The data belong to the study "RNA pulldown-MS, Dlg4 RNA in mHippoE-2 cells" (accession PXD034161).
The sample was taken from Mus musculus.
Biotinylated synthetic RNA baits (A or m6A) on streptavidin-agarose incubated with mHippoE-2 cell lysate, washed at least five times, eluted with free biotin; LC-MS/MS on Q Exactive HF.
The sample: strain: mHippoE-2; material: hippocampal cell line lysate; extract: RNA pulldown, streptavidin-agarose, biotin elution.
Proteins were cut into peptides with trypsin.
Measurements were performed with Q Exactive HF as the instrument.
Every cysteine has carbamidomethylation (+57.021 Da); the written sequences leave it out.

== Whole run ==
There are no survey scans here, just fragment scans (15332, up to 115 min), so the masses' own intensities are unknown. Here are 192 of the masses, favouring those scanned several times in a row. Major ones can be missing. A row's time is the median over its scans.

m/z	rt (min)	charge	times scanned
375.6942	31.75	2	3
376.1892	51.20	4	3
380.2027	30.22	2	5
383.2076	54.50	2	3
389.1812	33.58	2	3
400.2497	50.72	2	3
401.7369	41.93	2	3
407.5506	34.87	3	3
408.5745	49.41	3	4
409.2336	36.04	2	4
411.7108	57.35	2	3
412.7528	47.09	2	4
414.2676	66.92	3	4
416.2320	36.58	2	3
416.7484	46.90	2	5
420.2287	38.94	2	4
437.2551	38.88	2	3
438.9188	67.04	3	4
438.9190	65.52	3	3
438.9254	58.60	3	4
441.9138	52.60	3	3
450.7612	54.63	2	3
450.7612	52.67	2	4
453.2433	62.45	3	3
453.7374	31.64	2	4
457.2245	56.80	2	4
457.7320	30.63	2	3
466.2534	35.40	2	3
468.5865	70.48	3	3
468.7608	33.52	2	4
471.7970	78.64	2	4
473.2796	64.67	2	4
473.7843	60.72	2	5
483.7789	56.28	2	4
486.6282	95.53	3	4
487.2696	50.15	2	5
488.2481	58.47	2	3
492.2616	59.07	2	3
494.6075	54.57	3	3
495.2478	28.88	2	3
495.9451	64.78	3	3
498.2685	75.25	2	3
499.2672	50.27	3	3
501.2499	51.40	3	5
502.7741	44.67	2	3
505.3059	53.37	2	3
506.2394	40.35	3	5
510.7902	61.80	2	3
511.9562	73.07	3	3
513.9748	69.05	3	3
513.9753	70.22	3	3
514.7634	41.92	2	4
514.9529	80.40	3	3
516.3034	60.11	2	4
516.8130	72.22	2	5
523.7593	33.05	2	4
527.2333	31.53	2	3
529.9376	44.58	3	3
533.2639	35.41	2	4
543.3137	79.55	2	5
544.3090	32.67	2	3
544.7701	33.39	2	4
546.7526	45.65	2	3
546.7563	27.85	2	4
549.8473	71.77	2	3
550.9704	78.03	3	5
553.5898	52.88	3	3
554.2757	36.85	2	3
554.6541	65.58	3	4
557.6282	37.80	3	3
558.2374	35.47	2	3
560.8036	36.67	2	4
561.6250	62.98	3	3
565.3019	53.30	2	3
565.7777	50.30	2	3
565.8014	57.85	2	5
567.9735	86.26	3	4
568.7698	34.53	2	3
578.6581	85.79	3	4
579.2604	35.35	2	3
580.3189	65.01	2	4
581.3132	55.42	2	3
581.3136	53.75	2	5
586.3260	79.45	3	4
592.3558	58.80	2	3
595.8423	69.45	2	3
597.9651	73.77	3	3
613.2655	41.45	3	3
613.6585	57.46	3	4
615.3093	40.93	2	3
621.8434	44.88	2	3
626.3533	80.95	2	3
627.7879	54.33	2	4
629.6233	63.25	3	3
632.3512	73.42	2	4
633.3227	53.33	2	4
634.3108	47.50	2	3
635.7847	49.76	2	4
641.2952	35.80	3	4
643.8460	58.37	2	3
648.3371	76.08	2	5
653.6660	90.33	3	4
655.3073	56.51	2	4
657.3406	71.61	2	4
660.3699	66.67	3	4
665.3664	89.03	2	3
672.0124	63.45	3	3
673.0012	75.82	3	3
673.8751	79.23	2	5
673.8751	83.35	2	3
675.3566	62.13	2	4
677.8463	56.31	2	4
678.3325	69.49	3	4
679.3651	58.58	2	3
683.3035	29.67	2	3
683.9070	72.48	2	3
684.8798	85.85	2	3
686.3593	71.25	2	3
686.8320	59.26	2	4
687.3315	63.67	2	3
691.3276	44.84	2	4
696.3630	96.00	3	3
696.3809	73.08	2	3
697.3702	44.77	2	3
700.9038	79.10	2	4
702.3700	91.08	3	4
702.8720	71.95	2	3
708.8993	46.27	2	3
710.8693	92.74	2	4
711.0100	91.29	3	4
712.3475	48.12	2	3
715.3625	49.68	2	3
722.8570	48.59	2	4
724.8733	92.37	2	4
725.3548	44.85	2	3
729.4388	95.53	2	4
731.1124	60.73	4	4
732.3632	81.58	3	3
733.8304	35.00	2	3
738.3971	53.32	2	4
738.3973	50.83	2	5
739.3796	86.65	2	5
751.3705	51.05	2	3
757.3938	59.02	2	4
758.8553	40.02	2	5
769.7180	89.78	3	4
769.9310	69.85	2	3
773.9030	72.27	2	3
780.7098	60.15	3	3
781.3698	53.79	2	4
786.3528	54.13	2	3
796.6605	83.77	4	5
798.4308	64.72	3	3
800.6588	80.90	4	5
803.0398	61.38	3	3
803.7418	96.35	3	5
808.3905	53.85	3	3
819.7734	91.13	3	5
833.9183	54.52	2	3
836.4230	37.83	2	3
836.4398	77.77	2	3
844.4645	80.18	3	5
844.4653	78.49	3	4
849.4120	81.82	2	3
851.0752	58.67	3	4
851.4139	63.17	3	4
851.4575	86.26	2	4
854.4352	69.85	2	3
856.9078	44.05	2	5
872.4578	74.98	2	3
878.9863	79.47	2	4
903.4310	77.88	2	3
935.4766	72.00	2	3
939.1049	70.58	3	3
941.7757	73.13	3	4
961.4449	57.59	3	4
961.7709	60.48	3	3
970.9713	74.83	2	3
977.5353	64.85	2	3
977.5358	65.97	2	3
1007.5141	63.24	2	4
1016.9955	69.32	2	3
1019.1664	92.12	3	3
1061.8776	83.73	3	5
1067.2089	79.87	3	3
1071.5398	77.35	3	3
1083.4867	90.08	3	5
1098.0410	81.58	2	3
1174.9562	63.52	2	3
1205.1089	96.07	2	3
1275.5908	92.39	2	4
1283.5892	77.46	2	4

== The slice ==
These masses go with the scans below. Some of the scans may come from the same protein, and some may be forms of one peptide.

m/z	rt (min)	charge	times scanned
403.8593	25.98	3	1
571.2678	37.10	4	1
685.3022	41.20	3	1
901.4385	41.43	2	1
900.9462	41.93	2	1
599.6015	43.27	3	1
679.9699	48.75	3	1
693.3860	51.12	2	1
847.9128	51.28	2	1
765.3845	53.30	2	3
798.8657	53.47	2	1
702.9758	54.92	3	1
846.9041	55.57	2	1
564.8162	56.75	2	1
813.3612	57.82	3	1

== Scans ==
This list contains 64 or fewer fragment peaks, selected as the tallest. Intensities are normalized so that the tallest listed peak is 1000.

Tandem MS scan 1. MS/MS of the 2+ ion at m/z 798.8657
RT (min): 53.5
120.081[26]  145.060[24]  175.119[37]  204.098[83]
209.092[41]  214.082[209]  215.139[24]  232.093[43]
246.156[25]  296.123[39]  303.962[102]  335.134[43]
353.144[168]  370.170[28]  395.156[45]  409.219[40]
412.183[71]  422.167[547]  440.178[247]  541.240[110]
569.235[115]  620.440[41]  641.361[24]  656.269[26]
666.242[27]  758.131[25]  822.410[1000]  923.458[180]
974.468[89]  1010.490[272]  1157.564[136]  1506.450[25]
Assignments: 175.119 y1 +R; 246.156 y2 +A; 409.219 y3 +Y; 822.410 y8; 923.458 y9 +T; 1010.490 y10 +S; 1157.564 y11 +F; 209.092 b2 +(-17.03)-QP; 296.123 b3 +S; 353.144 b4 +G; 440.178 b5 +S; 335.134 b4-H2O; 422.167 b5-H2O; 569.235 b6-H2O; 656.269 b7-H2O; 412.183 a5; 145.060 internal SG; 214.082 internal SGS-H2O; 232.093 internal SGS; 120.081 immonium F
Leading candidate: (-17.03)-QPSGSFSTPGSATYAR, secure, 99%

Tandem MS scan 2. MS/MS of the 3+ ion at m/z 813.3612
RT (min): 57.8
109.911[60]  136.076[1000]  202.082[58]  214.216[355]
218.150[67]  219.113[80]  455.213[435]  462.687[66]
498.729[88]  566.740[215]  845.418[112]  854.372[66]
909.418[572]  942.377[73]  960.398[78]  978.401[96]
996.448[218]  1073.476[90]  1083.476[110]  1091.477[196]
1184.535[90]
Assignments: 218.150 y2 +AK; 909.418 y8; 455.213 y8++; 996.448 y9 +S; 498.729 y9++; 1083.476 y10 +S; 1184.535 y11 +T; 202.082 b3 +GGS; 978.401 b11; 1091.477 b12 +L; 845.418 y8-CH4SO; 960.398 b11-H2O; 1073.476 b12-H2O; 136.076 immonium Y
Leading candidate: GGSSDSGIDTTLYTSSPSCM(+15.99)SLAK, probable, 90%

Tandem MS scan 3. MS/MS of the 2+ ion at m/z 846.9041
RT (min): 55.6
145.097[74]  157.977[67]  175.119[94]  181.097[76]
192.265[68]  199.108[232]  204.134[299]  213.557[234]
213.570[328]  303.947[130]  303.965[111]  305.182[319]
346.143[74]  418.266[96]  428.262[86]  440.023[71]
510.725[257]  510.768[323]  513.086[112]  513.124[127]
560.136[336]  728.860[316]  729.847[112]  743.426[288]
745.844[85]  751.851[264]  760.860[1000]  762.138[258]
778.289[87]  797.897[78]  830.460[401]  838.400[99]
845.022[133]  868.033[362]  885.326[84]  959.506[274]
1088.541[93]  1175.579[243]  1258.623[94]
Assignments: 204.134 y2 +GK; 305.182 y3 +T; 418.266 y4 +L; 743.426 y7 +PLD; 830.460 y8 +S; 959.506 y9 +E; 1088.541 y10 +E; 1175.579 y11 +S; 760.860 y14++ +PTM(+15.99); 728.860 y14-CH4SO++; 751.851 y14-H2O++; 145.097 a2; 181.097 internal TP-H2O; 199.108 internal TP; 346.143 internal PTM(+15.99)
Leading candidate: ATPTM(+15.99)SEESPLDLTGK, secure, 99%

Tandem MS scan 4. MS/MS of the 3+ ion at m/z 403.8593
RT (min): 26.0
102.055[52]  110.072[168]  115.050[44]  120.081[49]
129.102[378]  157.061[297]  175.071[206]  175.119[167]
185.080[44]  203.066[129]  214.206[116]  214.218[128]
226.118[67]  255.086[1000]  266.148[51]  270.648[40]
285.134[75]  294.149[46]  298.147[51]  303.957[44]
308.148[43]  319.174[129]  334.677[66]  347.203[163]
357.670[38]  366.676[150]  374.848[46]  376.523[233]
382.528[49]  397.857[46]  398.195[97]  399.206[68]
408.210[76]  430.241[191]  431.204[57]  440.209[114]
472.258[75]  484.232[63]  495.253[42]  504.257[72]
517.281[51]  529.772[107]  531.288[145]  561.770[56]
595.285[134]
Assignments: 175.119 y1 +R; 347.203 y3 +AT; 595.285 y5 +TM(+15.99); 298.147 y5++; 366.676 y6++ +H; 440.209 y7++ +F; 504.257 y8++ +K; 561.770 y9++ +D; 374.848 y9+++; 203.066 b2 +SD; 308.148 b5++ +KFH; 430.241 y4-CH4SO; 531.288 y5-CH4SO; 266.148 y5-CH4SO++; 334.677 y6-CH4SO++; 357.670 y6-H2O++; 408.210 y7-CH4SO++; 431.204 y7-H2O++; 472.258 y8-CH4SO++; 495.253 y8-H2O++; 529.772 y9-CH4SO++; 175.071 a2; 382.528 prec-CH4SO+++; 397.857 prec-H2O+++; 110.072 immonium H; 120.081 immonium F
Leading candidate: SDKFHTM(+15.99)ATR, secure, 99%

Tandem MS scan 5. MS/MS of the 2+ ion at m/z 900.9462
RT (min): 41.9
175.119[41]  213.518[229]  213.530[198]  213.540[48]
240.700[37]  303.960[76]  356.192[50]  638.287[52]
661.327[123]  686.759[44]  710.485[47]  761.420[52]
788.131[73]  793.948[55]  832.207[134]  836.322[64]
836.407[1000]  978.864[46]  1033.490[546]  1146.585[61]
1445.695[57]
Assignments: 175.119 y1 +R; 661.327 y7; 1033.490 y11; 1146.585 y12 +L; 1445.695 y15 +NGQ; 356.192 b3 +NLQ; 638.287 b6-NH3
Leading candidate: NLQNGQLPSSTPASSGSR, probable, 90%

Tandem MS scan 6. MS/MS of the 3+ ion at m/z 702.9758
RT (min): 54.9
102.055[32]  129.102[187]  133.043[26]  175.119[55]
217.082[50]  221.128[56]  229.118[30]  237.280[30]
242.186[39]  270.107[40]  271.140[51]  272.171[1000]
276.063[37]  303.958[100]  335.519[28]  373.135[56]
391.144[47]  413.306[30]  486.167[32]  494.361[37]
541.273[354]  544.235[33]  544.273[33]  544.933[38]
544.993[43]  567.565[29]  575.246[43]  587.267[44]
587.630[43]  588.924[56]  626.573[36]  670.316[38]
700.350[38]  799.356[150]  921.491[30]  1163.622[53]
Assignments: 175.119 y1 +R; 272.171 y2 +P; 541.273 y5 +PGD; 271.140 y5++; 670.316 y6 +E; 799.356 y7 +E; 391.144 b4; 373.135 b4-H2O; 587.267 b6-H2O; 700.350 b7-H2O; 217.082 internal SE; 229.118 internal VE; 270.107 internal PGD; 276.063 internal CD; 102.055 immonium E; 133.043 immonium C(cam)
Leading candidate: SSSEITLSECDVEEPGDPR, probable, 90%

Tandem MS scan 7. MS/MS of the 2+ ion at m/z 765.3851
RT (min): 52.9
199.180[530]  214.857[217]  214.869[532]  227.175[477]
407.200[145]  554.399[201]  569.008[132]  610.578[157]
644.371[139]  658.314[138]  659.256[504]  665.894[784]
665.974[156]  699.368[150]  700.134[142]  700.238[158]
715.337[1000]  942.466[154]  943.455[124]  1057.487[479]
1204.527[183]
Assignments: 658.314 y5; 715.337 y6 +G; 942.466 y8 +NL; 1057.487 y9 +D; 1204.527 y10 +M(+15.99); 227.175 b2 +LI; 199.180 a2
Leading candidate: LIVM(+15.99)DNLGPEQER, secure, 99%

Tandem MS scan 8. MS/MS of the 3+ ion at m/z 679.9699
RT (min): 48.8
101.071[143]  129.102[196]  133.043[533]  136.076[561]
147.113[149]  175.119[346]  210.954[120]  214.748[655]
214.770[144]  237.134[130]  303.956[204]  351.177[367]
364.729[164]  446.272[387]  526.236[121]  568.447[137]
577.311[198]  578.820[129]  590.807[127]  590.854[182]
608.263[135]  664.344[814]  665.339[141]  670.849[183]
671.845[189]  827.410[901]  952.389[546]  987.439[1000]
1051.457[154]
Assignments: 175.119 y1 +R; 446.272 y4 +AVT; 577.311 y5 +M; 664.344 y6 +S; 827.410 y7 +Y; 987.439 y8 +C; 237.134 b2 +VH; 351.177 b3 +N; 608.263 b5 +PC; 952.389 b8 +TEN; 1051.457 b9 +V; 526.236 b9++; 133.043 immonium C(cam); 136.076 immonium Y
Leading candidate: VHNPCTENVCYSMAVTR, secure, 99%

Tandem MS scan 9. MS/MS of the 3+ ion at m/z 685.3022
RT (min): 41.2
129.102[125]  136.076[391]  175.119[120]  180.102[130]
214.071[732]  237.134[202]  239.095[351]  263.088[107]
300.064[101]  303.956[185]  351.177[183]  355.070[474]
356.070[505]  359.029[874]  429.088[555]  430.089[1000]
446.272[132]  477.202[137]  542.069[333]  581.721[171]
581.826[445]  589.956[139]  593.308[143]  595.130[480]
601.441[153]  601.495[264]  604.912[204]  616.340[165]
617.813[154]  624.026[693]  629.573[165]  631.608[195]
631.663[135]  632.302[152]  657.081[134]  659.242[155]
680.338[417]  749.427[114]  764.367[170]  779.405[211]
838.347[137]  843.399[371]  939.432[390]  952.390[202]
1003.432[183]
Relative to scan 8, this peptide measures about 16.00 Da heavier. Shared peaks include that scan's b2, b3, b8, y1 and y4. Shifted by that mass: that scan's y5 to 593.308, y6 to 680.338, y7 to 843.399, y8 to 1003.432.
Assignments: 175.119 y1 +R; 446.272 y4 +AVT; 593.308 y5 +M(+15.99); 680.338 y6 +S; 843.399 y7 +Y; 1003.432 y8 +C; 237.134 b2 +VH; 351.177 b3 +N; 838.347 b7; 952.390 b8 +N; 616.340 y6-CH4SO; 779.405 y7-CH4SO; 939.432 y8-CH4SO; 136.076 immonium Y
Leading candidate: VHNPCTENVCYSM(+15.99)AVTR, secure, 99%

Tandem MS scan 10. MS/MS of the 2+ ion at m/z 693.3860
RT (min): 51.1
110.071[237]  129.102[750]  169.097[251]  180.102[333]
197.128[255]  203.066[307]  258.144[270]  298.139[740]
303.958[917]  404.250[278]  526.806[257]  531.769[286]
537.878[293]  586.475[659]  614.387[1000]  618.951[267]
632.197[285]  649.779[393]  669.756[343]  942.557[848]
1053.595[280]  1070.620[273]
Assignments: 404.250 y3 +KEK; 614.387 y5 +PL; 942.557 y8 +SLQ; 1070.620 y9 +Q; 203.066 b2 +DS; 129.102 y1-H2O; 258.144 y2-H2O; 1053.595 y9-NH3; 526.806 y9-H2O++; 298.139 b3-H2O
Leading candidate: DSLQSLQPLKEK, probable, 90%

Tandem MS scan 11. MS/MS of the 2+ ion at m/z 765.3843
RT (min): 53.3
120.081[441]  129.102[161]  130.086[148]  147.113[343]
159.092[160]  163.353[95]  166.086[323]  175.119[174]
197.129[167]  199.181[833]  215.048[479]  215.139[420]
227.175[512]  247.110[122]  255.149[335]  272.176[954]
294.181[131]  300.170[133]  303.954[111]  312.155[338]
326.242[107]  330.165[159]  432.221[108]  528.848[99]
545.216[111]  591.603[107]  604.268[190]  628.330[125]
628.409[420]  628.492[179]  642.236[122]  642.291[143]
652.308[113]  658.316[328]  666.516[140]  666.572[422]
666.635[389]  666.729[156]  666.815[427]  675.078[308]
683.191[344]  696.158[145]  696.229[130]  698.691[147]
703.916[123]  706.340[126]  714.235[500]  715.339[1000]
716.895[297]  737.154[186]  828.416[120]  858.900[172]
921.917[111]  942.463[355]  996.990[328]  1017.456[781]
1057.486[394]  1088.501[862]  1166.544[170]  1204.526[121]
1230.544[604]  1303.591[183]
Same precursor as scan 7 and at about the same time. Recurring here: that scan's b2, y5, y6, y8, y9 and y10.
Assignments: 175.119 y1 +R; 432.221 y3 +QE; 658.316 y5 +PE; 715.339 y6 +G; 828.416 y7 +L; 942.463 y8 +N; 1057.486 y9 +D; 1204.526 y10 +M(+15.99); 1303.591 y11 +V; 652.308 y11++; 227.175 b2 +LI; 326.242 b3 +V; 199.181 a2
Leading candidate: LIVM(+15.99)DNLGPEQER, secure, 99%

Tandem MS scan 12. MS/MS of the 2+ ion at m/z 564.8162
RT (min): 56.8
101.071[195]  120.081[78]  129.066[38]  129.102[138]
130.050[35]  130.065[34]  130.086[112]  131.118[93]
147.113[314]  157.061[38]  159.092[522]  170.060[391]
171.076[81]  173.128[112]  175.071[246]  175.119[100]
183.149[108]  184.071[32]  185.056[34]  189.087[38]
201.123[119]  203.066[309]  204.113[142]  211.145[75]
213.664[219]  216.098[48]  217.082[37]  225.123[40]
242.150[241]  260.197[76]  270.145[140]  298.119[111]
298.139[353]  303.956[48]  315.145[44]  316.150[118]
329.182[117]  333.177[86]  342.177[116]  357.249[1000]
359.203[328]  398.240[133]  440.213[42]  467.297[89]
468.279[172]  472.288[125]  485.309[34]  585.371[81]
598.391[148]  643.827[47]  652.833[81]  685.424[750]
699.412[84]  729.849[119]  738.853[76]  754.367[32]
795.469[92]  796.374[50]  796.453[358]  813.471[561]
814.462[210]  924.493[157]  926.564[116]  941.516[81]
Against scan 10, this peptide measures about 257.14 Da lighter. Recurring here: scan 10's b2. Moved by the same mass: that scan's y3 to 147.113 (y1 here), y5 to 357.249 (y3 here), y8 to 685.424 (y6 here).
Assignments: 147.113 y1 +K; 260.197 y2 +L; 357.249 y3 +P; 485.309 y4 +Q; 598.391 y5 +L; 685.424 y6 +S; 926.564 y8 +LQ; 203.066 b2 +DS; 316.150 b3 +L; 129.102 y1-H2O; 130.086 y1-NH3; 467.297 y4-H2O; 468.279 y4-NH3; 795.469 y7-H2O; 796.453 y7-NH3; 398.240 y7-H2O++; 185.056 b2-H2O; 298.139 b3-H2O; 754.367 b7-H2O; 175.071 a2; 173.128 internal SL-CO; 183.149 internal PL-CO; 201.123 internal SL; 211.145 internal PL; 216.098 internal QS; 242.150 internal LQ; 329.182 internal SLQ; 101.071 immonium Q
Leading candidate: DSLQSLQPLK, secure, 99%
Probably mixed in: WQNNLLPSR/2 at m/z 564.30, with 175.119 y1; 315.145 b2; 359.203 y3; 472.288 y4; 585.371 y5; 699.412 y6; 941.516 y8

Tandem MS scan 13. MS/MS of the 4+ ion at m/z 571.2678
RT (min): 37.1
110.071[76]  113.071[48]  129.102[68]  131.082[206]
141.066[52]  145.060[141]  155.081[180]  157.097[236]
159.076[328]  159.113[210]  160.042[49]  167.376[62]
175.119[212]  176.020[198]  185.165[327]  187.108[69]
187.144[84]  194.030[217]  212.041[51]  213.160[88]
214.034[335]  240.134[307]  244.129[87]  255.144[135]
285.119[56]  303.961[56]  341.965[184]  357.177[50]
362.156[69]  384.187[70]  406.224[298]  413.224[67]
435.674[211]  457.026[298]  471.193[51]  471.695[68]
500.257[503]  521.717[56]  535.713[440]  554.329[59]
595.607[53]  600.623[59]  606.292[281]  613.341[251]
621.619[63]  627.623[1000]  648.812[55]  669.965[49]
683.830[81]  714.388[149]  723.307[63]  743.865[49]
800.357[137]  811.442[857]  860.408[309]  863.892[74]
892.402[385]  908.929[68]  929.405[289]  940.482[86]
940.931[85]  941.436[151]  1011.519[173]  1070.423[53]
Assignments: 175.119 y1 +R; 413.224 y3 +TH; 500.257 y4 +S; 613.341 y5 +L; 714.388 y6 +T; 811.442 y7 +P; 406.224 y7++; 940.482 y8 +E; 1011.519 y9 +A; 683.830 y12++ +AHM(+15.99); 863.892 y16++; 892.402 y17++ +G; 940.931 y18++ +P; 627.623 y18+++; 159.076 b2 +AS; 860.408 y17-CH4SO++; 908.929 y18-CH4SO++; 141.066 b2-H2O; 240.134 b3-H2O; 384.187 b5-H2O; 131.082 a2; 129.102 internal VG-CO; 145.060 internal GS; 155.081 internal PG; 157.097 internal VG; 159.113 internal SV-CO; 187.108 internal SV; 244.129 internal SVG; 110.071 immonium H; 941.436 y18++ isotope
Leading candidate: ASVGSPGGSSEAHM(+15.99)AEPTLSTHR, secure, 99%

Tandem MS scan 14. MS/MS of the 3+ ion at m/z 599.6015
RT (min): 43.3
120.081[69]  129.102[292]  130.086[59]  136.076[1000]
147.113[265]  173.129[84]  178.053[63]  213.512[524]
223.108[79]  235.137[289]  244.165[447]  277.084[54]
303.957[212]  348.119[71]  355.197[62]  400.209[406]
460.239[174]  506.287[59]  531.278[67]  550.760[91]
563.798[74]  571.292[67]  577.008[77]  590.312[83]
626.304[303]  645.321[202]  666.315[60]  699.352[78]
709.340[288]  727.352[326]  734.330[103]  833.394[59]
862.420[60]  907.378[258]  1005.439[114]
Assignments: 147.113 y1 +K; 244.165 y2 +P; 460.239 y4 +SE; 531.278 y5 +A; 645.321 y6 +N; 907.378 y8 +DM(+15.99); 400.209 b3 +RGW; 626.304 b5 +PE; 727.352 b6 +T; 1005.439 b8 +YD; 129.102 y1-H2O; 130.086 y1-NH3; 355.197 y3-H2O; 709.340 b6-H2O; 699.352 a6; 136.076 immonium Y
Leading candidate: RGWPETYDM(+15.99)NASEPK, secure, 99%

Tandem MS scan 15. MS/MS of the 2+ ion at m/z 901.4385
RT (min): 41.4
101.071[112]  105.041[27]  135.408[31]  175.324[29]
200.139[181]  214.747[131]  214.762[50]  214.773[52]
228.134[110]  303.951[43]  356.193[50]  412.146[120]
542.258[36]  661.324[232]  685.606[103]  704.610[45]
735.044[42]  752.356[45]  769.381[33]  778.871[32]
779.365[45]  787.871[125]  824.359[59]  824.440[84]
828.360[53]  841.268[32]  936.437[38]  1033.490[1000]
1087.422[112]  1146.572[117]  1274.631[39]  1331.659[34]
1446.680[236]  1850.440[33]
Against scan 5, this peptide measures about 0.98 Da heavier. The peaks in common include that scan's b3, y7, y11 and y12. Moved by the same mass: that scan's y15 to 1446.680.
Assignments: 661.324 y7; 936.437 y10 +SST; 1033.490 y11 +P; 1146.572 y12 +L; 1274.631 y13 +Q; 1331.659 y14 +G; 1446.680 y15 +N(+0.98); 787.871 y16++ +Q; 228.134 b2 +NL; 356.193 b3 +Q; 769.381 b7; 778.871 y16-H2O++; 779.365 y16-NH3++; 752.356 b7-NH3; 200.139 a2; 101.071 immonium Q
Leading candidate: NLQN(+0.98)GQLPSSTPASSGSR, probable, 90%

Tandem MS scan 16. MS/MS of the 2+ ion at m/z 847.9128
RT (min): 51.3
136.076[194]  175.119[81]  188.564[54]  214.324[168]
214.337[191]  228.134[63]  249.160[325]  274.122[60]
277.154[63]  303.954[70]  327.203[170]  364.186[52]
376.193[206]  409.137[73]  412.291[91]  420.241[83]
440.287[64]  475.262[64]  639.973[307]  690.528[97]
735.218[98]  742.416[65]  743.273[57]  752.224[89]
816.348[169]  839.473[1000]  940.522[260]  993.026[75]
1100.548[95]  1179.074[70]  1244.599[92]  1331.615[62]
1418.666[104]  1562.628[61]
Assignments: 175.119 y1 +R; 376.193 y4 +GGS; 475.262 y5 +V; 742.416 y8 +PGL; 839.473 y9 +P; 420.241 y9++; 940.522 y10 +T; 1100.548 y11 +C; 1244.599 y13 +GS; 1418.666 y15 +SS; 277.154 b2 +LY; 364.186 b3 +S; 249.160 a2; 327.203 internal GLVG; 136.076 immonium Y
Leading candidate: LYSSGSCTPPGLVGGSR, secure, 99%

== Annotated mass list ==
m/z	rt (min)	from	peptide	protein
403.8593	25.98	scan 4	SDKFHTM(+15.99)ATR	Sipa1l3
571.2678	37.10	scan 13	ASVGSPGGSSEAHM(+15.99)AEPTLSTHR	Sipa1l3
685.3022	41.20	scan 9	VHNPCTENVCYSM(+15.99)AVTR	Sipa1l3
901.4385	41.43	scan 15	NLQN(+0.98)GQLPSSTPASSGSR	Sipa1l3
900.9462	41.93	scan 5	NLQNGQLPSSTPASSGSR	Sipa1l3
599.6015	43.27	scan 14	RGWPETYDM(+15.99)NASEPK	Sipa1l3
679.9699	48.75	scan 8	VHNPCTENVCYSMAVTR	Sipa1l3
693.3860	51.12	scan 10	DSLQSLQPLKEK	Sipa1l3
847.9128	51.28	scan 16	LYSSGSCTPPGLVGGSR	Sipa1l3
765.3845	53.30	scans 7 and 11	LIVM(+15.99)DNLGPEQER	Sipa1l3
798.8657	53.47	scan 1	(-17.03)-QPSGSFSTPGSATYAR	Sipa1l3
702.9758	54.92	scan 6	SSSEITLSECDVEEPGDPR	Sipa1l3
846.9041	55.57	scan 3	ATPTM(+15.99)SEESPLDLTGK	Sipa1l3
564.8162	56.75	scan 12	DSLQSLQPLK	Sipa1l3
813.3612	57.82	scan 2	GGSSDSGIDTTLYTSSPSCM(+15.99)SLAK	Sipa1l3

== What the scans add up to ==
- Scans 1, 2, 3, 4, 5, 6, 7, 8, 9, 10, 11, 12, 13, 14, 15 and 16: 13 peptides of Signal-induced proliferation-associated 1-like protein 3 (Sipa1l3, G3X9J0). These scans cover residues 113-130, 164-182, 262-273, 440-462, 747-763, 804-813, 1042-1056, 1150-1165, 1298-1321, 1374-1390, 1511-1523 and 1697-1712 of its 1776 residues.